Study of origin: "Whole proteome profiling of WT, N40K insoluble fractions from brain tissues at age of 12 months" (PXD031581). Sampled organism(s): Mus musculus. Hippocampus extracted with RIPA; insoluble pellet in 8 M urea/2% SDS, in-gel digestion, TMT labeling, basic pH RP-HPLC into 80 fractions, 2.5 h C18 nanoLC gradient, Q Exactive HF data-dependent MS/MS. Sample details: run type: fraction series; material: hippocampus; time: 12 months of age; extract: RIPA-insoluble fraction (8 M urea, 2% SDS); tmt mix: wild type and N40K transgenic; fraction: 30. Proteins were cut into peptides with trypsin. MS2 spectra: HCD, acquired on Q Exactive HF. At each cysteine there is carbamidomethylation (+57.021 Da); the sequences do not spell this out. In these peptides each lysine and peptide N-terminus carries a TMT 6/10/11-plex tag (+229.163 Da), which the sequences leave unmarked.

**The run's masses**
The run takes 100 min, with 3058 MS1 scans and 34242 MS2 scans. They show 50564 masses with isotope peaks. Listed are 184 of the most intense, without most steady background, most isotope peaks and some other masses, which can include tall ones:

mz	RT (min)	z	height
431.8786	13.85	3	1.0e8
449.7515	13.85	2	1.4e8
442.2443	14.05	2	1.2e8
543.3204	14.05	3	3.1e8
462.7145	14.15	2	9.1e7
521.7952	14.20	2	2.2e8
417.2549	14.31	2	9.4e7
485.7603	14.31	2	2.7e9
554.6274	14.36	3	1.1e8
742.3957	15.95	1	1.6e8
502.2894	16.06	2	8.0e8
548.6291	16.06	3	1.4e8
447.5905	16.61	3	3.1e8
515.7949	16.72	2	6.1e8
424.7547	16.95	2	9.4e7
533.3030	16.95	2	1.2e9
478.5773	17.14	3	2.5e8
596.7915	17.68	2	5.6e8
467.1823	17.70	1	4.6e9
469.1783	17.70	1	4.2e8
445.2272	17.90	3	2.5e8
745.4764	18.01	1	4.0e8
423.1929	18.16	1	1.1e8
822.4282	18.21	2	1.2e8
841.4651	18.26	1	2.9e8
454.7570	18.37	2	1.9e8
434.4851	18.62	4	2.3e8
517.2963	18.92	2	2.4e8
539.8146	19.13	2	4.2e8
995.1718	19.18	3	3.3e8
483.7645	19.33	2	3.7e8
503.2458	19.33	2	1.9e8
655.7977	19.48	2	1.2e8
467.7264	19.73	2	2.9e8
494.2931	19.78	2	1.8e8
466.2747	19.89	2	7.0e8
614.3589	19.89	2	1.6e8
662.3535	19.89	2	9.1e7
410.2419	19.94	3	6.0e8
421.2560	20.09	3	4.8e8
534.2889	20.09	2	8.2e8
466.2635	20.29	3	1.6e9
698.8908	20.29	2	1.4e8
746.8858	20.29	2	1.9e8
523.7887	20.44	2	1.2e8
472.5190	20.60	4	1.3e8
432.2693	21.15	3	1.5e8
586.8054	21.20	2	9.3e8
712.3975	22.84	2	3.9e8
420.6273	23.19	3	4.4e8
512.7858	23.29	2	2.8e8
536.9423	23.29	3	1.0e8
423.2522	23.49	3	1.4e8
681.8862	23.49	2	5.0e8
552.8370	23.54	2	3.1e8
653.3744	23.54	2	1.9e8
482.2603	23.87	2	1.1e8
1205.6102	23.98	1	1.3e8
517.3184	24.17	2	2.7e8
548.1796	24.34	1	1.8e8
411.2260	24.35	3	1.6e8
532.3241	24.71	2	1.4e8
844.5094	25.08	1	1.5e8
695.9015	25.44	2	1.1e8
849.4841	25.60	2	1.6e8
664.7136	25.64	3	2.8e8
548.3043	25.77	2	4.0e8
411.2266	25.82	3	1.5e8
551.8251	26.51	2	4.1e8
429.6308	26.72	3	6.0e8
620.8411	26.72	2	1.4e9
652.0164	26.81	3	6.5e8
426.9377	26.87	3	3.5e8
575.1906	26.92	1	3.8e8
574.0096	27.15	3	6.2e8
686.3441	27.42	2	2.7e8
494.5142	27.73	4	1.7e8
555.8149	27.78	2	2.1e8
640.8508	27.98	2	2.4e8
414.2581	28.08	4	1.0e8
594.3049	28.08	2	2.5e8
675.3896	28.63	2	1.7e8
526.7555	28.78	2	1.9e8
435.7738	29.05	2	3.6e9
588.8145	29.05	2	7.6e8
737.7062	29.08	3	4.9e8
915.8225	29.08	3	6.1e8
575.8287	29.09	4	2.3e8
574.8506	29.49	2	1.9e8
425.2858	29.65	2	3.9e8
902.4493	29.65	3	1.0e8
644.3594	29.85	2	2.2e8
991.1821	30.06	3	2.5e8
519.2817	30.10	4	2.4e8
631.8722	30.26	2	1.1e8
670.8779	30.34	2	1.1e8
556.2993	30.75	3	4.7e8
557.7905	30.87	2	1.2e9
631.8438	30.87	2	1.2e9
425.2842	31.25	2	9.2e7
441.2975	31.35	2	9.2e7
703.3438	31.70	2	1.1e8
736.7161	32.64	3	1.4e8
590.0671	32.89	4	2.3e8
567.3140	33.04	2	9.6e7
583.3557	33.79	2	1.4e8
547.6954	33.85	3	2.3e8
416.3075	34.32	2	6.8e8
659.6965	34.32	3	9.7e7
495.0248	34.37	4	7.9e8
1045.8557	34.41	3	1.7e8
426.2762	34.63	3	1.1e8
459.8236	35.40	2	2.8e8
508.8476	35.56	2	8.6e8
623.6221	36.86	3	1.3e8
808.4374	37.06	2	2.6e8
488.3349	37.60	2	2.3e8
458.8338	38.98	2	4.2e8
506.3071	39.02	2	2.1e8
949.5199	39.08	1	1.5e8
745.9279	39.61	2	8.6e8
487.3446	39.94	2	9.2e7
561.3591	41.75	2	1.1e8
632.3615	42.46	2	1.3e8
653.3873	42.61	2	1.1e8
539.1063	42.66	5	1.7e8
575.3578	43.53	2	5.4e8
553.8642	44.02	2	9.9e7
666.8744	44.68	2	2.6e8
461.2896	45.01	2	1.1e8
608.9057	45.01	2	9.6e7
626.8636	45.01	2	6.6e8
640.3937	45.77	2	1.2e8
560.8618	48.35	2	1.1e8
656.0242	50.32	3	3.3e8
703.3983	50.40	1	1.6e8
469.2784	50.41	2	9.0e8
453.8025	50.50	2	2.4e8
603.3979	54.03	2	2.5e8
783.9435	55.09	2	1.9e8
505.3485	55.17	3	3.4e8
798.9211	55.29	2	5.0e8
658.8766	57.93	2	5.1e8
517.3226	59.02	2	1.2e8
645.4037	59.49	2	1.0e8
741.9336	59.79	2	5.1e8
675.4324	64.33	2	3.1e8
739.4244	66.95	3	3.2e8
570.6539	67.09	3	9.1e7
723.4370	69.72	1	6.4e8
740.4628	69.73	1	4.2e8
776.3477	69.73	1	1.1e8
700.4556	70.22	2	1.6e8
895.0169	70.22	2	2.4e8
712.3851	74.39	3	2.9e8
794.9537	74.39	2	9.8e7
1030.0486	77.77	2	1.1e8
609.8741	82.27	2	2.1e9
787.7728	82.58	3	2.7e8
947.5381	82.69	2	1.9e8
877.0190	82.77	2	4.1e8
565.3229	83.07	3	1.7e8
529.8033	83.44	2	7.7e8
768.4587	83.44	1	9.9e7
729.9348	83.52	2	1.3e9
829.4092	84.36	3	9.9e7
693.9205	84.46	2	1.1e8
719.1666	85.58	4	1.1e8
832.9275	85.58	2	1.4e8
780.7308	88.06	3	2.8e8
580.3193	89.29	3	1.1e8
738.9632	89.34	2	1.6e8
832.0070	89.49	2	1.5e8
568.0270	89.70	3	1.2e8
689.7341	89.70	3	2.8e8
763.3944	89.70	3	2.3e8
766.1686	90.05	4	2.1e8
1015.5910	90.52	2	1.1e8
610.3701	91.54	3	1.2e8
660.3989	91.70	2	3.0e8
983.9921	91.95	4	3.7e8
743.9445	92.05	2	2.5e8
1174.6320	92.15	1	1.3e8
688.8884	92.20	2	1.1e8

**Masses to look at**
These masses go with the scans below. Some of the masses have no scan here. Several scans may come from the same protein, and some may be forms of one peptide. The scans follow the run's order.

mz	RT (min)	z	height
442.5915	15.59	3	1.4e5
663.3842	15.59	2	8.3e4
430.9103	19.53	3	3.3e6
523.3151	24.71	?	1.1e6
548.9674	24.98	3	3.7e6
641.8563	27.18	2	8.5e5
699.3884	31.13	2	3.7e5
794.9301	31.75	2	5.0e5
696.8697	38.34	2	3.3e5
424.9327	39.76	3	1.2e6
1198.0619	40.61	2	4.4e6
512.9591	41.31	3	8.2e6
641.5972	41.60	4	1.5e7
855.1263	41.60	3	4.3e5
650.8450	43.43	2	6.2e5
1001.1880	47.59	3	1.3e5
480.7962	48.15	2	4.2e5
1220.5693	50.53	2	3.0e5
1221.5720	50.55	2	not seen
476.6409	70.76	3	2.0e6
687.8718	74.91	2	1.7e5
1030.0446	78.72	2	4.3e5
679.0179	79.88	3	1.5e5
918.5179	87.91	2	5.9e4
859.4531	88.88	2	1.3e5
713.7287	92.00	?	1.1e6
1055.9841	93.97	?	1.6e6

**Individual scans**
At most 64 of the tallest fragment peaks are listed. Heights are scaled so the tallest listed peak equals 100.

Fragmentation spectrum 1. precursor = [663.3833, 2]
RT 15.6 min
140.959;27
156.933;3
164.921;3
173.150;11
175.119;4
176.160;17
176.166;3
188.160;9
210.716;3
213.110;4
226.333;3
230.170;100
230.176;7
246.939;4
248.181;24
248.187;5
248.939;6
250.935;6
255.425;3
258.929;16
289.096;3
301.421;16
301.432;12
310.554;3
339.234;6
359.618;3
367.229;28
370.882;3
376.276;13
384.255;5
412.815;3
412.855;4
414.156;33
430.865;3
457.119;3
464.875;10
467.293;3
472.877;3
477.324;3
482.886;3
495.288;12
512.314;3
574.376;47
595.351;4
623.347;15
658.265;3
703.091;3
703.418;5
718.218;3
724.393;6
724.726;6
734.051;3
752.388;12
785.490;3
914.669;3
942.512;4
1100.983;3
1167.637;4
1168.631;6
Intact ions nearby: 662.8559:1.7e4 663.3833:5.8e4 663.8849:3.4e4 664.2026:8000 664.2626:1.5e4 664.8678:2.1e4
Possible peptides:
1) HQQEPTK, 99%
Assignments: 230.170 [cleaved tag], 574.376 [y3], 367.229 [b1], 623.347 [b3], 376.276 [y1], 752.388 [b4], 495.288 [b2], 339.234 [a1], 724.393 [a4], 703.418 [y4], 942.512 [y6-17], 595.351 [a3], 477.324 [y2], 467.293 [a2]

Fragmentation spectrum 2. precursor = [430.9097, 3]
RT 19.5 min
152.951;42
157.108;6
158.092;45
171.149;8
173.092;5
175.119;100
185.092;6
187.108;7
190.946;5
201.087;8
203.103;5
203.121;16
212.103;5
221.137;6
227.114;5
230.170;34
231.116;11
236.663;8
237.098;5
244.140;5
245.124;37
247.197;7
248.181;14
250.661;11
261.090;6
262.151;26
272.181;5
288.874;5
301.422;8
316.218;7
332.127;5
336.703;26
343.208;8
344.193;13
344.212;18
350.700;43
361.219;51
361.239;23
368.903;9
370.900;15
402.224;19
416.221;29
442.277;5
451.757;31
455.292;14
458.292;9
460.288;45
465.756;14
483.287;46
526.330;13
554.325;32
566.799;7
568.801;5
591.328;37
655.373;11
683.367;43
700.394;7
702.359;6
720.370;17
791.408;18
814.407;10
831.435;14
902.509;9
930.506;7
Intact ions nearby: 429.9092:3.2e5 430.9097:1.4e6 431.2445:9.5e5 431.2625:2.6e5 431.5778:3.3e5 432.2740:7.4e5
Possible peptides:
1) NRAEMVVSR, 99%
Assignments: 175.119 [y1], 361.219 [y3], 483.287 [b2-17], 460.288 [y4], 158.092 [y1-17], 350.700 [b4(2+)], 683.367 [b4-17], 245.124 [y2-17], 591.328 [y5], 230.170 [cleaved tag], 554.325 [b3-17], 416.221 [b5(2+)], 262.151 [y2], 344.212 [b1], 791.408 [y7], 720.370 [y6], 203.121 [MV-28 internal], 465.756 [b6(2+)], 831.435 [b5], 344.193 [y3-17], 231.116 [MV internal], 250.661 [b2(2+)], 814.407 [b5-17], 902.509 [a6], 343.208 [y3-18], 201.087 [AE internal], 187.108 [VS internal], 700.394 [b4], 930.506 [b6], 316.218 [a1], 702.359 [y6-18], 157.108 [y1-18], 261.090 [EM internal], 244.140 [y2-18], 442.277 [y4-18], 332.127 [AEM internal], 173.092 [AE-28 internal]

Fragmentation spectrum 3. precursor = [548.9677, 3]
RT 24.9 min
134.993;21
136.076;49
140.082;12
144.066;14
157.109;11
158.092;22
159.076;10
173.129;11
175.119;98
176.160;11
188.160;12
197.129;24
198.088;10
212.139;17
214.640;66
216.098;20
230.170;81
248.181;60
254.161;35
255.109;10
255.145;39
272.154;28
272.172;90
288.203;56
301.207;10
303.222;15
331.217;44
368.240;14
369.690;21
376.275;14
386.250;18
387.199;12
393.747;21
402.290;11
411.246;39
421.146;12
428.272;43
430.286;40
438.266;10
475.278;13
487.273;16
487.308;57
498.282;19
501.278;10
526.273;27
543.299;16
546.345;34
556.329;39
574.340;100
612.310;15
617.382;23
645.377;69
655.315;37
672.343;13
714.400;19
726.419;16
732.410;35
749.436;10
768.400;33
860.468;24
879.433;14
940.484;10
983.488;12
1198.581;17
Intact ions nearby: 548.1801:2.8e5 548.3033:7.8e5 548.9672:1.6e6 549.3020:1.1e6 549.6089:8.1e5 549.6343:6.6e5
Possible peptides:
1) TVGSASQLEDRPR, 99%
Assignments: 574.340 [b4], 175.119 [y1], 272.172 [y2], 230.170 [cleaved tag], 645.377 [b5], 214.640 [y3(2+)], 487.308 [b3], 331.217 [b1], 428.272 [y3], 430.286 [b2], 255.145 [y2-17], 411.246 [y3-17], 556.329 [b4-18], 655.315 [y5-17], 254.161 [y2-18], 732.410 [b6], 546.345 [a4], 768.400 [y6-17], 272.154 [y4(2+)], 526.273 [y4-17], 860.468 [b7], 617.382 [a5], 158.092 [y1-17], 216.098 [SQ internal], 714.400 [b6-18], 1198.581 [y11-17], 543.299 [y4], 303.222 [a1], 672.343 [y5], 983.488 [y8-17], 157.109 [y1-18], 402.290 [a2], 159.076 [SA internal], 198.088 [SQ-18 internal]

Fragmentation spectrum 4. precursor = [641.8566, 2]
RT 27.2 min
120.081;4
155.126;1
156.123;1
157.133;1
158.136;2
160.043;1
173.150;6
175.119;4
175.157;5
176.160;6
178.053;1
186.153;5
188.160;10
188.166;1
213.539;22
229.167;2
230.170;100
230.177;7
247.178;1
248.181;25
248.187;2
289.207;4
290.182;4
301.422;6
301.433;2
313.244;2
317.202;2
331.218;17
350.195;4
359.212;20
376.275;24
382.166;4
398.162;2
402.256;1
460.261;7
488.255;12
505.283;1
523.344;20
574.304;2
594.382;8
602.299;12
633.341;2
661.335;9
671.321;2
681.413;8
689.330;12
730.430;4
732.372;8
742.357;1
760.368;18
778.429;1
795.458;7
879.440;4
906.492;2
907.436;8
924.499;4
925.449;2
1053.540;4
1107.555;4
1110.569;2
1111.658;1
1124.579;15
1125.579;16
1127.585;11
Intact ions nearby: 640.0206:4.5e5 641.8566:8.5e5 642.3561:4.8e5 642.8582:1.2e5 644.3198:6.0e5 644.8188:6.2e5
Possible peptides:
1) EENSAFK, 99%
Assignments: 230.170 [cleaved tag], 376.275 [y1], 359.212 [b1], 523.344 [y2], 760.368 [b5], 331.218 [a1], 689.330 [b4], 488.255 [b2], 602.299 [b3], 661.335 [a4], 732.372 [a5], 907.436 [b6], 681.413 [y4], 594.382 [y3], 460.261 [a2], 795.458 [y5], 924.499 [y6], 879.440 [a6], 120.081 [F immonium], 574.304 [a3], 633.341 [prec-17(2+)], 906.492 [y6-18], 671.321 [b4-18], 742.357 [b5-18], 778.429 [y5-17]

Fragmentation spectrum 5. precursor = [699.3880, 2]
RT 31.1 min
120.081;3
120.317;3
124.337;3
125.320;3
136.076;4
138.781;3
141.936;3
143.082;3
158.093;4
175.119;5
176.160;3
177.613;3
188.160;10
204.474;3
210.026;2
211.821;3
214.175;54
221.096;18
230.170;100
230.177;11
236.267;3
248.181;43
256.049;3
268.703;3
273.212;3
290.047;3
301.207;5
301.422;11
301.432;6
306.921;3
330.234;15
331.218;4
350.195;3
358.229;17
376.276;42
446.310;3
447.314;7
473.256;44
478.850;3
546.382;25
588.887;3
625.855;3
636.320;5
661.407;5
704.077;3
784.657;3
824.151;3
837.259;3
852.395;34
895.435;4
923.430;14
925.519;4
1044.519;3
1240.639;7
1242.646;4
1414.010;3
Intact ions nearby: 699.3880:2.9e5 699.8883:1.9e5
Possible peptides:
1) QDYTDAVK, 99%
Assignments: 230.170 [cleaved tag], 473.256 [b2], 376.276 [y1], 852.395 [b5], 546.382 [y3], 358.229 [b1], 330.234 [a1], 923.430 [b6], 661.407 [y4], 636.320 [b3], 895.435 [a6], 925.519 [y6], 136.076 [Y immonium]

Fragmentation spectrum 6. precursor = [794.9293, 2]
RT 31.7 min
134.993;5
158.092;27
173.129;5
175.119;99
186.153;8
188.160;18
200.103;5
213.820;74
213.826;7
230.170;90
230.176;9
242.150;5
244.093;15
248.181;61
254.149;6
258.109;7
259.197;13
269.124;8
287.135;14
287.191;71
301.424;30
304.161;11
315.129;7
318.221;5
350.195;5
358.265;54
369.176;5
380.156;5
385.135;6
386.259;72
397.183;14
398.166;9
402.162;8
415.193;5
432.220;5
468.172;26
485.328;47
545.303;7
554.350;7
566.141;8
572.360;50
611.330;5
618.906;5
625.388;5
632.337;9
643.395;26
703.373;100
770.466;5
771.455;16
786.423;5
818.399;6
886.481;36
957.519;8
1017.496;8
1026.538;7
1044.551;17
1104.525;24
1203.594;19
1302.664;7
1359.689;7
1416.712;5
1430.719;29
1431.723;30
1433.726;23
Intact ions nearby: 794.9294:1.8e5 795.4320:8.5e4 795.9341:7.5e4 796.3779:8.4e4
Possible peptides:
1) GVVSAQDASLQER, 99%
Assignments: 703.373 [y6], 175.119 [y1], 230.170 [cleaved tag], 386.259 [b2], 287.191 [b1], 358.265 [a2], 572.360 [b4], 485.328 [b3], 886.481 [b7], 158.092 [y1-17], 643.395 [b5], 1104.525 [y10], 1203.594 [y11], 1044.551 [b9], 771.455 [b6], 244.093 [QD internal], 287.135 [y2-17], 259.197 [a1], 304.161 [y2], 632.337 [y5], 1017.496 [y9], 957.519 [b8], 402.162 [SAQD internal], 258.109 [QE internal], 554.350 [b4-18], 545.303 [y4], 1026.538 [b9-18], 315.129 [AQD internal], 1302.664 [y12], 818.399 [y7], 432.220 [y3], 242.150 [LQ internal], 625.388 [b5-18], 415.193 [y3-17], 200.103 [AQ internal]

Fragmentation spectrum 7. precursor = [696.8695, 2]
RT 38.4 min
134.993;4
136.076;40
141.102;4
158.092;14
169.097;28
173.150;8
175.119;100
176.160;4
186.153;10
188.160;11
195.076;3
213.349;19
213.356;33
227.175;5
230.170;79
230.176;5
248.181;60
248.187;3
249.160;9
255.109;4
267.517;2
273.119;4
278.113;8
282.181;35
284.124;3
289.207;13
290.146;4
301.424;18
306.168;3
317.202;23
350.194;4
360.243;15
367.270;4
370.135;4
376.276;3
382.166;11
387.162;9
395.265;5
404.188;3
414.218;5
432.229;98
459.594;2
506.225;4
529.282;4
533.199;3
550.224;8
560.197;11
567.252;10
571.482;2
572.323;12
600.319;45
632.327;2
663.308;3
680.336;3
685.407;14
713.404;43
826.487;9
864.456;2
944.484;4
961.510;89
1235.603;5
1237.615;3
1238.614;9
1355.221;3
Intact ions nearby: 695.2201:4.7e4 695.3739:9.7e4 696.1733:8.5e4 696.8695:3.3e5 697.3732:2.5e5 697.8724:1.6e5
Possible peptides:
1) SDPAILYNDR, 99%
Assignments: 175.119 [y1], 432.229 [b2], 961.510 [y8], 230.170 [cleaved tag], 600.319 [b4], 713.404 [b5], 136.076 [Y immonium], 282.181 [PAI internal], 169.097 [PA internal], 317.202 [b1], 158.092 [y1-17], 685.407 [a5], 289.207 [a1], 572.323 [a4], 567.252 [y4], 387.162 [y3-17], 826.487 [b6], 278.113 [YN internal], 550.224 [y4-17], 414.218 [b2-18], 227.175 [IL internal], 395.265 [PAIL internal], 944.484 [y8-17], 290.146 [y2], 529.282 [b3], 506.225 [LYND internal], 141.102 [PA-28 internal], 273.119 [y2-17], 680.336 [y5], 404.188 [y3], 663.308 [y5-17], 284.124 [DPA internal], 864.456 [y7]

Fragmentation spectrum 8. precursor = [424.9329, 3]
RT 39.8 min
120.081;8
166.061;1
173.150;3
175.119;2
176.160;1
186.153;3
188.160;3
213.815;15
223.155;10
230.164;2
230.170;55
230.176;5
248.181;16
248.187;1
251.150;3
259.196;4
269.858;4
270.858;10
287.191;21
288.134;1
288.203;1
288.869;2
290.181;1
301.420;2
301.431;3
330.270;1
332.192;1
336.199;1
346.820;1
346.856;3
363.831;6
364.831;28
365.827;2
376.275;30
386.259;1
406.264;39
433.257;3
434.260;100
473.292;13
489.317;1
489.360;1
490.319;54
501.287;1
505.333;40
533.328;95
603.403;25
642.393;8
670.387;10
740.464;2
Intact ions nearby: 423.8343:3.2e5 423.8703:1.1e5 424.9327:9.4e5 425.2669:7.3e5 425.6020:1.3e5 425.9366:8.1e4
Possible peptides:
1) GFVHINK, 99%
Assignments: 434.260 [b2], 533.328 [b3], 230.170 [cleaved tag], 490.319 [y2], 505.333 [a3], 406.264 [a2], 376.275 [y1], 603.403 [y3], 287.191 [b1], 473.292 [y2-17], 223.155 [HI-28 internal], 670.387 [b4], 120.081 [F immonium], 642.393 [a4], 259.196 [a1], 251.150 [HI internal], 740.464 [y4]

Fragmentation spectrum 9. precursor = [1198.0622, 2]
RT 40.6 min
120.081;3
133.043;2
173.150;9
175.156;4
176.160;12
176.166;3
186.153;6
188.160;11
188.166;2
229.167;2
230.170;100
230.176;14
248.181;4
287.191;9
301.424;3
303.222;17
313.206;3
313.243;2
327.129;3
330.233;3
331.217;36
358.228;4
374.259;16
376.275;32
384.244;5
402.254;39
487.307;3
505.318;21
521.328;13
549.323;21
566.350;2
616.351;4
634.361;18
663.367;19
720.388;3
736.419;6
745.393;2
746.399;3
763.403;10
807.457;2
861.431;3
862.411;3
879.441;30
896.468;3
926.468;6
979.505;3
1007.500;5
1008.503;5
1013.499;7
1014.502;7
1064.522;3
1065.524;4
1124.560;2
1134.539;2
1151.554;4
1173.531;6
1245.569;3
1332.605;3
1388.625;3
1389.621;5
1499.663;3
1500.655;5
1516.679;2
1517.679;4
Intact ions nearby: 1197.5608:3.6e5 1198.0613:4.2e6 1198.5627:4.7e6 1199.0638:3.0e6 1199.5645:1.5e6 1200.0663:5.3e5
Possible peptides:
1) TAFNTDQGSACSYEEEK, 99%
Assignments: 230.170 [cleaved tag], 402.254 [b2], 331.217 [b1], 376.275 [y1], 879.441 [b6], 505.318 [y2], 549.323 [b3], 663.367 [b4], 634.361 [y3], 303.222 [a1], 374.259 [a2], 521.328 [a3], 763.403 [y4], 1014.502 [y6+i], 1013.499 [y6], 926.468 [y5], 1173.531 [y7], 384.244 [b2-18], 1008.503 [b7+i], 1500.655 [y11-17+i], 1007.500 [b7], 1151.554 [b9], 616.351 [y3-18], 1065.524 [b8+i], 1517.679 [y11+i], 1064.522 [b8], 862.411 [b6-17], 861.431 [b6-18], 1388.625 [y10], 120.081 [F immonium], 979.505 [a7], 746.399 [b5-18], 1499.663 [y11-17], 487.307 [y2-18], 745.393 [y4-18], 133.043 [C(cam) immonium], 1516.679 [y11]

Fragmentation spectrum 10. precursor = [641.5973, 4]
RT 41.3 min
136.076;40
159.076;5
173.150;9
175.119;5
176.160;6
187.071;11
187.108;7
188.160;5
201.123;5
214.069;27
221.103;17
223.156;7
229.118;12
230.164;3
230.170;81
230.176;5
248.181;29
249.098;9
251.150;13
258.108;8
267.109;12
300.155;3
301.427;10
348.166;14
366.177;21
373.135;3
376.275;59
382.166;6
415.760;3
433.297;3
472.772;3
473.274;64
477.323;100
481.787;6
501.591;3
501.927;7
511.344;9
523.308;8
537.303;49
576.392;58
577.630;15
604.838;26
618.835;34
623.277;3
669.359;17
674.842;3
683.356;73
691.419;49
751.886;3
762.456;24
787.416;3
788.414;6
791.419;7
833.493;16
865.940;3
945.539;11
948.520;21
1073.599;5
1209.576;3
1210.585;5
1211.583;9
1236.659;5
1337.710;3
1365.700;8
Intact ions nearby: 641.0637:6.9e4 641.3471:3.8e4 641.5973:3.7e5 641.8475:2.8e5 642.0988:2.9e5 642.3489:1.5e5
Possible peptides:
1) NKEDQYEHLDAADVTK, 99%
Assignments: 477.323 [y2], 230.170 [cleaved tag], 683.356 [b7(2+)], 473.274 [b4(2+)], 376.275 [y1], 576.392 [y3], 691.419 [y4], 537.303 [b5(2+)], 136.076 [Y immonium], 618.835 [b6(2+)], 762.456 [y5], 366.177 [HLD internal], 948.520 [y7], 833.493 [y6], 577.630 [b10(3+)], 251.150 [HL internal], 267.109 [EH internal], 229.118 [LD internal], 945.539 [b4], 187.071 [DA internal], 249.098 [EH-18 internal], 258.108 [DAA internal], 1365.700 [b7], 223.156 [HL-28 internal], 159.076 [DA-28 internal], 201.123 [VT internal], 1236.659 [b6], 1073.599 [b5], 751.886 [b8(2+)], 300.155 [LDA internal], 501.591 [b8(3+)], 674.842 [b7-17(2+)], 1337.710 [a7], 373.135 [EDQ internal], 415.760 [b3(2+)], 865.940 [b10(2+)]

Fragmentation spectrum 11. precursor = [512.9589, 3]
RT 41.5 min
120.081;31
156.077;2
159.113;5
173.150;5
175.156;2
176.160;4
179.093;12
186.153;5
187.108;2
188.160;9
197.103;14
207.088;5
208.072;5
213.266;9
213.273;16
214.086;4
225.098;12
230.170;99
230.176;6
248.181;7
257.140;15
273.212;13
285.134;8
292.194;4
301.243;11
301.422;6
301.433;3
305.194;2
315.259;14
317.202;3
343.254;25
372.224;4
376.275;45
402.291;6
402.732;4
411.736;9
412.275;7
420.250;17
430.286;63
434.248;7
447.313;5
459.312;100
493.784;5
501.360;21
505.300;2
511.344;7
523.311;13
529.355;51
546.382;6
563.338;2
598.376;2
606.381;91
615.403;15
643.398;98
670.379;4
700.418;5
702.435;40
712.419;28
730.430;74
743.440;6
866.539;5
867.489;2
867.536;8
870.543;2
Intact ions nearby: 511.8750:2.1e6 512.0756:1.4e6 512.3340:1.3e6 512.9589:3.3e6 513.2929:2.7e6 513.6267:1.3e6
Possible peptides:
1) LSVNSHFM[Oxidation]K, 99%
Assignments: 459.312 [y2-64], 230.170 [cleaved tag], 643.398 [b4], 606.381 [y3-64], 730.430 [b5], 430.286 [b2], 529.355 [b3], 376.275 [y1], 702.435 [a5], 120.081 [F immonium], 712.419 [b5-18], 343.254 [b1], 501.360 [a3], 257.140 [HF-28 internal], 615.403 [a4], 197.103 [SH-28 internal], 315.259 [a1], 523.311 [y2], 225.098 [SH internal], 285.134 [HF internal], 434.248 [b6(2+)], 511.344 [b3-18], 412.275 [b2-18], 402.291 [a2], 743.440 [y4-64], 207.088 [SH-18 internal], 159.113 [SV-28 internal], 670.379 [y3], 505.300 [y2-18], 867.489 [b6], 187.108 [SV internal]

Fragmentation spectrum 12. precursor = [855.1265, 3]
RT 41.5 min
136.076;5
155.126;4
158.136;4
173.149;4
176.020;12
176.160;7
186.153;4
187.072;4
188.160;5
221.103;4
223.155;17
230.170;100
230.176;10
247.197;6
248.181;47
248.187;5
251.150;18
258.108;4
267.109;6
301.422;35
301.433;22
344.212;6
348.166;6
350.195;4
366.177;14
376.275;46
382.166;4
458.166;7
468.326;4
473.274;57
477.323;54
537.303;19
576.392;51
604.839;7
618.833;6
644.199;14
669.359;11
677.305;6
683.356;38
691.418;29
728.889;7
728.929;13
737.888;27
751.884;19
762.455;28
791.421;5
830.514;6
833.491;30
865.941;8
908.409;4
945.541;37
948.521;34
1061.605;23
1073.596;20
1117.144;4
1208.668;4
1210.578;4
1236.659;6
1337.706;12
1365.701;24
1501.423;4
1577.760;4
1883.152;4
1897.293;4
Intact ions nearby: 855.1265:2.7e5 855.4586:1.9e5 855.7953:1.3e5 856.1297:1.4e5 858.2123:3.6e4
Same neutral mass as scan 10, in a different charge state and at about the same time. Shared peaks include that scan's b10(2+), y1, y2, y3, y4, y5, y6 and y7.
Possible peptides:
1) NKEDQYEHLDAADVTK, 99%
Assignments: 230.170 [cleaved tag], 473.274 [b4(2+)], 477.323 [y2], 576.392 [y3], 376.275 [y1], 683.356 [b7(2+)], 945.541 [b4], 948.521 [y7], 833.491 [y6], 691.418 [y4], 762.455 [y5], 1365.701 [b7], 1061.605 [y8], 1073.596 [b5], 751.884 [b8(2+)], 537.303 [b5(2+)], 251.150 [HL internal], 223.155 [HL-28 internal], 366.177 [HLD internal], 1337.706 [a7], 865.941 [b10(2+)], 1236.659 [b6], 618.833 [b6(2+)], 830.514 [b3], 344.212 [b1], 267.109 [EH internal], 136.076 [Y immonium], 258.108 [DAA internal], 1208.668 [a6], 187.072 [DA internal]

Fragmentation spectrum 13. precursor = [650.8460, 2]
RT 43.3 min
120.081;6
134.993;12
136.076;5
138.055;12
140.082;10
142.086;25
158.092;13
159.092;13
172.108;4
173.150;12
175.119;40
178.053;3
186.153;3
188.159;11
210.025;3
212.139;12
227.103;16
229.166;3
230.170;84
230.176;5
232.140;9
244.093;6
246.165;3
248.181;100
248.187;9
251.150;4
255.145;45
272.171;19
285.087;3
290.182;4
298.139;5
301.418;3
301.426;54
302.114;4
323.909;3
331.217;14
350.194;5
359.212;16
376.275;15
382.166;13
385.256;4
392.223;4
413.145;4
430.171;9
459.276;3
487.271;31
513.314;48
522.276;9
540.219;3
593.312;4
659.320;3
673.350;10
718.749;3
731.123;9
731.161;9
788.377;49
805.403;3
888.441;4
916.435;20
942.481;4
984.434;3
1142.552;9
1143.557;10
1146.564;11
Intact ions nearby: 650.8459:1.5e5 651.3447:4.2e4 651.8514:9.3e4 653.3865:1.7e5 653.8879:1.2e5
Possible peptides:
1) EQWDQLPR, 99%
Assignments: 230.170 [cleaved tag], 788.377 [b4], 513.314 [y4], 255.145 [y2-17], 175.119 [y1], 487.271 [b2], 916.435 [b5], 272.171 [y2], 359.212 [b1], 331.217 [a1], 158.092 [y1-17], 159.092 [W immonium], 673.350 [b3], 430.171 [QWD internal], 888.441 [a5], 385.256 [y3], 942.481 [y7], 459.276 [a2]

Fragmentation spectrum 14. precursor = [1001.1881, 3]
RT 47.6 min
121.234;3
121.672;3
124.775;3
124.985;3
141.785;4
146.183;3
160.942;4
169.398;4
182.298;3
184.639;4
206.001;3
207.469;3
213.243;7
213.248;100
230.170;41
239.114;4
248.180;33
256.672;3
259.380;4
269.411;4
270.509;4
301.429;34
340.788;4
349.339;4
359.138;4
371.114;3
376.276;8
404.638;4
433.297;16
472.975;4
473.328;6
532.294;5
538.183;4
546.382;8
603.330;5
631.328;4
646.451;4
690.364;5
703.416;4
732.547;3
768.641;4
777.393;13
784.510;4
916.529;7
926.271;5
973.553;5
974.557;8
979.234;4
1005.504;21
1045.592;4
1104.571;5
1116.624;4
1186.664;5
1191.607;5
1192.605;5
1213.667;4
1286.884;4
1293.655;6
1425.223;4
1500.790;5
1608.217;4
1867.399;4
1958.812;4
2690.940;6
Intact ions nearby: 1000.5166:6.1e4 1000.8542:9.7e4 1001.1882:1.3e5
Possible peptides:
1) SQSASSIDVSTHAPSEAAAGPGSELGK picked at isotope +2, 99%
Assignments: 230.170 [cleaved tag], 1005.504 [b8], 433.297 [y2], 777.393 [b6], 546.382 [y3], 974.557 [y8+i], 376.276 [y1], 916.529 [y7], 603.330 [b4], 1192.605 [b10+i], 973.553 [y8], 532.294 [b3], 1104.571 [b9], 690.364 [b5], 1191.607 [b10], 1186.664 [y11]

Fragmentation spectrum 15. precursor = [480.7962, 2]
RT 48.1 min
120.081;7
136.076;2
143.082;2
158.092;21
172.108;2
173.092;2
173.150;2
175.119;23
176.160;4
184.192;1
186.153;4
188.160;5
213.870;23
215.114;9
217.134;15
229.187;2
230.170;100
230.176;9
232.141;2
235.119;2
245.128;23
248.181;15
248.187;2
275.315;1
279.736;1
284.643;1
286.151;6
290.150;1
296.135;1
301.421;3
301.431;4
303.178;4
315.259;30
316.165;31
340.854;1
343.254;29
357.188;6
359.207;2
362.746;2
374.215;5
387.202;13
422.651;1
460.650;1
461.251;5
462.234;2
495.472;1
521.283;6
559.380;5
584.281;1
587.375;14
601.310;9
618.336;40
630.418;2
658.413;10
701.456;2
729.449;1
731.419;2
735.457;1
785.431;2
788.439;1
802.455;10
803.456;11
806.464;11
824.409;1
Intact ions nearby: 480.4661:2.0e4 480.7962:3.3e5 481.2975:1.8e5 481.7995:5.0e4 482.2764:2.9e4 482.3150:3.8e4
Possible peptides:
1) LPFAAGR, 99%
Assignments: 230.170 [cleaved tag], 618.336 [y6], 316.165 [PFA internal], 315.259 [a1], 343.254 [b1], 175.119 [y1], 245.128 [PF internal], 158.092 [y1-17], 217.134 [PF-28 internal], 587.375 [b3], 387.202 [PFAA internal], 658.413 [b4], 215.114 [y2-17], 601.310 [y6-17], 120.081 [F immonium], 357.188 [y4-17], 286.151 [y3-17], 521.283 [y5], 559.380 [a3], 374.215 [y4], 303.178 [y3], 630.418 [a4], 232.141 [y2], 701.456 [a5], 143.082 [AA internal], 290.150 [FAA internal], 729.449 [b5]

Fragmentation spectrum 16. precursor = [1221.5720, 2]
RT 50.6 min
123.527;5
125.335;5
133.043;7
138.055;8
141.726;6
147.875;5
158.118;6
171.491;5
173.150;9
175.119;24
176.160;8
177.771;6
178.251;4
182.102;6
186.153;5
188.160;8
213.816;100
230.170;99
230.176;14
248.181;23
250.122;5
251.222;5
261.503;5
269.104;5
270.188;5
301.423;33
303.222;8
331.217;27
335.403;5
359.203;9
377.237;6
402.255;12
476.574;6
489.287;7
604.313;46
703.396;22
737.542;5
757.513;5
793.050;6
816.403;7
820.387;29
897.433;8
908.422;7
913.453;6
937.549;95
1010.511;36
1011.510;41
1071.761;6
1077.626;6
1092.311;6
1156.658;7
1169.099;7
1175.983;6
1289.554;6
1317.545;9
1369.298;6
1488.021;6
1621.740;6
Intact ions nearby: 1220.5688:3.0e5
Possible peptides:
1) TASDTDSSYCIPPPAGMTPSR picked at isotope +2, 99%
Assignments: 230.170 [cleaved tag], 604.313 [b4], 1011.510 [y10+i], 1010.511 [y10], 820.387 [b6], 331.217 [b1], 175.119 [y1], 402.255 [b2], 359.203 [y3], 1317.545 [b10], 303.222 [a1], 489.287 [b3], 133.043 [C(cam) immonium], 816.403 [y8], 913.453 [y9], 1289.554 [a10]

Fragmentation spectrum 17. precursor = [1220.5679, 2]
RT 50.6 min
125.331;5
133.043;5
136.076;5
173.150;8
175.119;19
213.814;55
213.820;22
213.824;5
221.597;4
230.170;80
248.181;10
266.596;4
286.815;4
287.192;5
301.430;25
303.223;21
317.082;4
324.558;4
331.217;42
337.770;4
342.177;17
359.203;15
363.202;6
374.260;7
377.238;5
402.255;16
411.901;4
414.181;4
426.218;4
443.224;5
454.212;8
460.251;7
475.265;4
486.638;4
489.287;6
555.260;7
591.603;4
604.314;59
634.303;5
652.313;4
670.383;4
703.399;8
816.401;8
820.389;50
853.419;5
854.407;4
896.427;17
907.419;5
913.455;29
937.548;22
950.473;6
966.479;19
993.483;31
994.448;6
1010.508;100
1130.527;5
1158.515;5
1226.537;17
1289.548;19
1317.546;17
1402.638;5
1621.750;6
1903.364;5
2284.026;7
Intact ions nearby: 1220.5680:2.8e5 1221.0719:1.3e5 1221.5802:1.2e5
Possible peptides:
1) TASDTDSSYCIPPPAGMTPSR, 99%
Assignments: 1010.508 [y10], 230.170 [cleaved tag], 604.314 [b4], 820.389 [b6], 331.217 [b1], 993.483 [y10-17], 913.455 [y9], 303.223 [a1], 175.119 [y1], 1289.548 [a10], 1317.546 [b10], 342.177 [y3-17], 896.427 [y9-17], 402.255 [b2], 359.203 [y3], 454.212 [PPAGM internal], 816.401 [y8], 460.251 [y4], 555.260 [PPAGMT internal], 374.260 [a2], 489.287 [b3], 994.448 [b8], 363.202 [PPPA internal], 133.043 [C(cam) immonium], 443.224 [y4-17], 907.419 [b7], 136.076 [Y immonium]

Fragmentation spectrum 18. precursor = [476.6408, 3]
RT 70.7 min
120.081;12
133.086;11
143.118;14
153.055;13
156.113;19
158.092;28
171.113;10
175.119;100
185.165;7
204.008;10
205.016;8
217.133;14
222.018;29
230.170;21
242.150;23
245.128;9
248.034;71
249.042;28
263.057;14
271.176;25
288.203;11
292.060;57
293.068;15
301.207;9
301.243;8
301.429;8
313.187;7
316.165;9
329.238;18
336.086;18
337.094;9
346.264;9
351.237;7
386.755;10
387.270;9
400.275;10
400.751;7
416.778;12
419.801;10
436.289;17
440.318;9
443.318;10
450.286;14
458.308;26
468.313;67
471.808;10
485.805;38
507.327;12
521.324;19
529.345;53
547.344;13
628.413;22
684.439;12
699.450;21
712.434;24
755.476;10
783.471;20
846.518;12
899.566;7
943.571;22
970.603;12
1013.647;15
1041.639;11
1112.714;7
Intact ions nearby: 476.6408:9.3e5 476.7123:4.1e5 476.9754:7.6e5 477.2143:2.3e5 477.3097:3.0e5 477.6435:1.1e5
Possible peptides:
1) VRPFAVAAVLR, 99%
Assignments: 175.119 [y1], 468.313 [b2-17], 529.345 [y5], 485.805 [b7(2+)], 158.092 [y1-17], 458.308 [y4], 271.176 [y2-17], 712.434 [b4-17], 242.150 [AVA internal], 628.413 [y6], 943.571 [y9], 230.170 [cleaved tag], 699.450 [y7], 783.471 [b5-17], 521.324 [b8(2+)], 329.238 [b1], 1013.647 [a8], 450.286 [b6(2+)], 217.133 [PF-28 internal], 143.118 [AV-28 internal], 120.081 [F immonium], 846.518 [y8], 970.603 [b7], 1041.639 [b8], 288.203 [y2], 171.113 [AV internal], 387.270 [y3], 316.165 [PFA internal], 245.128 [PF internal], 301.243 [a1], 400.751 [b5(2+)], 899.566 [b6], 313.187 [AVAA internal]

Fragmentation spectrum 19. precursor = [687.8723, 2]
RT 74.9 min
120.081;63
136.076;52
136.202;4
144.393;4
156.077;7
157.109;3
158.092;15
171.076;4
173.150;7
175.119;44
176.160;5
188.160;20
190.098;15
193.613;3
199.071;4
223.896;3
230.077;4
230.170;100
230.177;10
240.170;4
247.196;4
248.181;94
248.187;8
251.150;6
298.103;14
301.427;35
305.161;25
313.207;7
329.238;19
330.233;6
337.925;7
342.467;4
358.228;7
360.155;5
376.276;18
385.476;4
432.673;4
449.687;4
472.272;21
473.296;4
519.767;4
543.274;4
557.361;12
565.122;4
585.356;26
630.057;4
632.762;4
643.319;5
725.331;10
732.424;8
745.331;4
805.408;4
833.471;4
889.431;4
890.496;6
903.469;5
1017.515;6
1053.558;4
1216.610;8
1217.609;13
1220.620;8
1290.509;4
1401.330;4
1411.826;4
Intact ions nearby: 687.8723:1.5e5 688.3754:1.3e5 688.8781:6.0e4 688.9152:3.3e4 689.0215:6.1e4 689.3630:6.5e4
Possible peptides:
1) QNLFTGYFR, 99%
Assignments: 230.170 [cleaved tag], 120.081 [F immonium], 136.076 [Y immonium], 175.119 [y1], 585.356 [b3], 305.161 [y2-17], 472.272 [b2], 158.092 [y1-17], 557.361 [a3], 732.424 [b4], 358.228 [b1], 1017.515 [y8], 890.496 [b6], 330.233 [a1], 903.469 [y7], 643.319 [y5], 1053.558 [b7], 833.471 [b5], 157.109 [y1-18]

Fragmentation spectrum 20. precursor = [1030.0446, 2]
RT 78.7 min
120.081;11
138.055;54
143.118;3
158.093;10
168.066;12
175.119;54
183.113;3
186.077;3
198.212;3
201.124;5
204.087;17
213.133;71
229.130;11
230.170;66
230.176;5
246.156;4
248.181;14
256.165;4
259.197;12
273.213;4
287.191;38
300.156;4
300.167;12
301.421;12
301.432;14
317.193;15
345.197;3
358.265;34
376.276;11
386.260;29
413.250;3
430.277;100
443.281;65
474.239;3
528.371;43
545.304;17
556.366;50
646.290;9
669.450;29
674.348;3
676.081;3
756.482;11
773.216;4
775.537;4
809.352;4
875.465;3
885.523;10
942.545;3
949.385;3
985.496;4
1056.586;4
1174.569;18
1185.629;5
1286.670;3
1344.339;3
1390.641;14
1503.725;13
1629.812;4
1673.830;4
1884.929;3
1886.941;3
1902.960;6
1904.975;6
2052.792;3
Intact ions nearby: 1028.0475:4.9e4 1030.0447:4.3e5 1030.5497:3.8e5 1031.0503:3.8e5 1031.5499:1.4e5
Possible peptides:
1) GVGIISEGNETVEDIAAR, 99%
Assignments: 430.277 [y4], 230.170 [cleaved tag], 443.281 [b3], 175.119 [y1], 556.366 [b4], 528.371 [a4], 287.191 [b1], 358.265 [a2], 669.450 [b5], 386.260 [b2], 1174.569 [y11], 545.304 [y5], 317.193 [y3], 1390.641 [y13], 1503.725 [y14], 300.167 [y3-17], 259.197 [a1], 229.130 [y2-17], 756.482 [b6], 158.093 [y1-17], 885.523 [b7], 1185.629 [b10], 201.124 [IS internal], 1629.812 [b14], 246.156 [y2], 300.156 [DIA internal], 256.165 [IAA internal], 985.496 [y9-18], 1673.830 [y16], 1056.586 [b9], 183.113 [IS-18 internal], 674.348 [y6], 413.250 [y4-17], 1286.670 [b11], 942.545 [b8]

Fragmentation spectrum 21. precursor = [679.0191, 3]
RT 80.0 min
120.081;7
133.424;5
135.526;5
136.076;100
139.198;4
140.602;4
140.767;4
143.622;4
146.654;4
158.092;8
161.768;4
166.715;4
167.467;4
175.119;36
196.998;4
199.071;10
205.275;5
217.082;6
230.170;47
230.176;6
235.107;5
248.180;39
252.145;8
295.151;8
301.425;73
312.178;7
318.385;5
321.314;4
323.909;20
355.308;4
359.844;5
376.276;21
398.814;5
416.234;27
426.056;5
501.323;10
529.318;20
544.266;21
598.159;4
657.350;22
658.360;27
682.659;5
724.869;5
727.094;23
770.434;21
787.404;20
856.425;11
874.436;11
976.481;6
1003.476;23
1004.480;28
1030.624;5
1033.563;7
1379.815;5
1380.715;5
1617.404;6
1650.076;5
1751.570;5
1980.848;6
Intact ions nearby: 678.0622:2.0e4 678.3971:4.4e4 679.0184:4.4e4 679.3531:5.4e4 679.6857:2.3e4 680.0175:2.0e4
Possible peptides:
1) GEIEESEYVLITMHR, 99%
Assignments: 136.076 [Y immonium], 230.170 [cleaved tag], 175.119 [y1], 1004.480 [b7+i], 658.360 [b4], 416.234 [b2], 1003.476 [b7], 657.350 [y5], 770.434 [y6], 544.266 [y4], 529.318 [b3], 787.404 [b5], 856.425 [b6-18], 874.436 [b6], 501.323 [a3], 199.071 [ES-18 internal], 295.151 [y2-17], 158.092 [y1-17], 312.178 [y2], 217.082 [ES internal]

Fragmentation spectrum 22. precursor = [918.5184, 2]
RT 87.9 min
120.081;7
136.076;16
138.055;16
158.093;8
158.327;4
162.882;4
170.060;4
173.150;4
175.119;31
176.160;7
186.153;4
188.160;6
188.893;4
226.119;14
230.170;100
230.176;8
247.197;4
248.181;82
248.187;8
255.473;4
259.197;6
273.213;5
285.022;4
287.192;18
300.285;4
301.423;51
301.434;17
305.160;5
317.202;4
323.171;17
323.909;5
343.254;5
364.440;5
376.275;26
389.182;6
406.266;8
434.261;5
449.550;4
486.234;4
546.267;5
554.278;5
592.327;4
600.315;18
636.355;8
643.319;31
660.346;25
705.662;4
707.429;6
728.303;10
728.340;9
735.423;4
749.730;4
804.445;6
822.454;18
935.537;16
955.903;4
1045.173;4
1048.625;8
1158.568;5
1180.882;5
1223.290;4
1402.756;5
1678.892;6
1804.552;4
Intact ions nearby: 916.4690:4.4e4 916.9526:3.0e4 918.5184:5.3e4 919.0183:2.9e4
Possible peptides:
1) GFTTVSLLQPPQYR, 99%
Assignments: 230.170 [cleaved tag], 175.119 [y1], 643.319 [y5-17], 660.346 [y5], 822.454 [b6], 287.192 [b1], 323.171 [QPP internal], 136.076 [Y immonium], 935.537 [b7], 158.093 [y1-17], 1048.625 [b8], 406.266 [a2], 636.355 [b4], 120.081 [F immonium], 707.429 [a5], 389.182 [PQY internal], 804.445 [b6-18], 259.197 [a1], 434.261 [b2], 1402.756 [y12], 546.267 [y4-17], 735.423 [b5], 592.327 [y10-17(2+)], 486.234 [PPQY internal]

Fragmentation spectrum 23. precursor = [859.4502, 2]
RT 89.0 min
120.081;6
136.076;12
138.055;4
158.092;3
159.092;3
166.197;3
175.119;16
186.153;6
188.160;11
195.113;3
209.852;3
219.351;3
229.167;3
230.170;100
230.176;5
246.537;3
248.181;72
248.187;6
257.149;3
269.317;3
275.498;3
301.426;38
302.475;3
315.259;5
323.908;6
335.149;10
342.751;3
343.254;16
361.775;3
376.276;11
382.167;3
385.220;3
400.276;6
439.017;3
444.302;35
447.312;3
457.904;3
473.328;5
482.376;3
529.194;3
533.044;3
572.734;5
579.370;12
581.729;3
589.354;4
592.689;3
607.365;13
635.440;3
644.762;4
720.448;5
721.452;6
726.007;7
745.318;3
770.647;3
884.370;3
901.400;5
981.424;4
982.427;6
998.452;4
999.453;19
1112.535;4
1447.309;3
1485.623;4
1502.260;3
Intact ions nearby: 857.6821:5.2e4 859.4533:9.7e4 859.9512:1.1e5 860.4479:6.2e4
Possible peptides:
1) LTYLPPPWGECR, 95%
Assignments: 230.170 [cleaved tag], 444.302 [b2], 175.119 [y1], 343.254 [b1], 607.365 [b3], 579.370 [a3], 136.076 [Y immonium], 335.149 [y2], 720.448 [b4], 315.259 [a1], 901.400 [y7], 998.452 [y8], 589.354 [b3-18], 981.424 [y8-17], 884.370 [y7-17], 159.092 [W immonium], 158.092 [y1-17]

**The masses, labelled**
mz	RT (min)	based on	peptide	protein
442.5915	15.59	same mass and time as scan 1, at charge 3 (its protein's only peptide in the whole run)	HQQEPTK	Vps35l (rests on one peptide)
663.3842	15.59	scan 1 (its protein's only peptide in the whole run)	HQQEPTK	Vps35l (rests on one peptide)
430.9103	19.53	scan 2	NRAEMVVSR	Luzp1
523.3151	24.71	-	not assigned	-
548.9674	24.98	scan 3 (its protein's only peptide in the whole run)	TVGSASQLEDRPR	Fibcd1 (rests on one peptide)
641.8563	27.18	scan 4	EENSAFK	Kcnt2
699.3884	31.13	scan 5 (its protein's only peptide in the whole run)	QDYTDAVK	Frmd4b (rests on one peptide)
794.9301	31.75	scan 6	GVVSAQDASLQER	Ccp110
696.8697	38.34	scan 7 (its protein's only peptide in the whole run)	SDPAILYNDR	Pde1c (rests on one peptide)
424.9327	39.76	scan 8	GFVHINK	Ccp110
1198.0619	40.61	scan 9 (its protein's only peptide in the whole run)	TAFNTDQGSACSYEEEK	Cd47 (or a close relative) (rests on one peptide)
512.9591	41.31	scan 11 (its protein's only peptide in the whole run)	LSVNSHFM[Oxidation]K	Ndufab1 (rests on one peptide)
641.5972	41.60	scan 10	NKEDQYEHLDAADVTK	Hspa4
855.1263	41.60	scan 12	NKEDQYEHLDAADVTK	Hspa4
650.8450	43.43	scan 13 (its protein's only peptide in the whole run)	EQWDQLPR	Ube4b (rests on one peptide)
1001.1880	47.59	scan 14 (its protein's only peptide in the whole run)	SQSASSIDVSTHAPSEAAAGPGSELGK picked at isotope +2	Inpp5f (rests on one peptide)
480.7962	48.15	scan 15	LPFAAGR	Kcnt2 (or a close relative)
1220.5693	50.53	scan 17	TASDTDSSYCIPPPAGMTPSR	Gab1
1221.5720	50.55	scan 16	TASDTDSSYCIPPPAGMTPSR picked at isotope +2	Gab1
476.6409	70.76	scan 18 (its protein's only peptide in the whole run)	VRPFAVAAVLR	Farsb (rests on one peptide)
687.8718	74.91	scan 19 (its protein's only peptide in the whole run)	QNLFTGYFR	Ahdc1 (rests on one peptide)
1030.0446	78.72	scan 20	GVGIISEGNETVEDIAAR	Atp1a3 (or a close relative)
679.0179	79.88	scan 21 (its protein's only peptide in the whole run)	GEIEESEYVLITMHR	Fnip1 (rests on one peptide)
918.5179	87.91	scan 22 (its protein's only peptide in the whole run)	GFTTVSLLQPPQYR	Slitrk2 (rests on one peptide)
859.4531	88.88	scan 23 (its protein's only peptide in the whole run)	LTYLPPPWGECR	Asic2 (rests on one peptide)
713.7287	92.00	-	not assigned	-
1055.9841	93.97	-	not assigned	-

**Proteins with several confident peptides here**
- Scans 4 and 15: 2 peptides of Potassium channel subfamily T member 2 (Kcnt2, D3Z649). These scans cover residues 558-564 and 880-886 of its 1135 residues. 1 of the peptides could also come from a close relative.
- Scans 6 and 8: 2 peptides of Centriolar coiled-coil protein of 110 kDa (Ccp110, Q7TSH4). These scans cover residues 623-629 and 838-850 of its 1004 residues.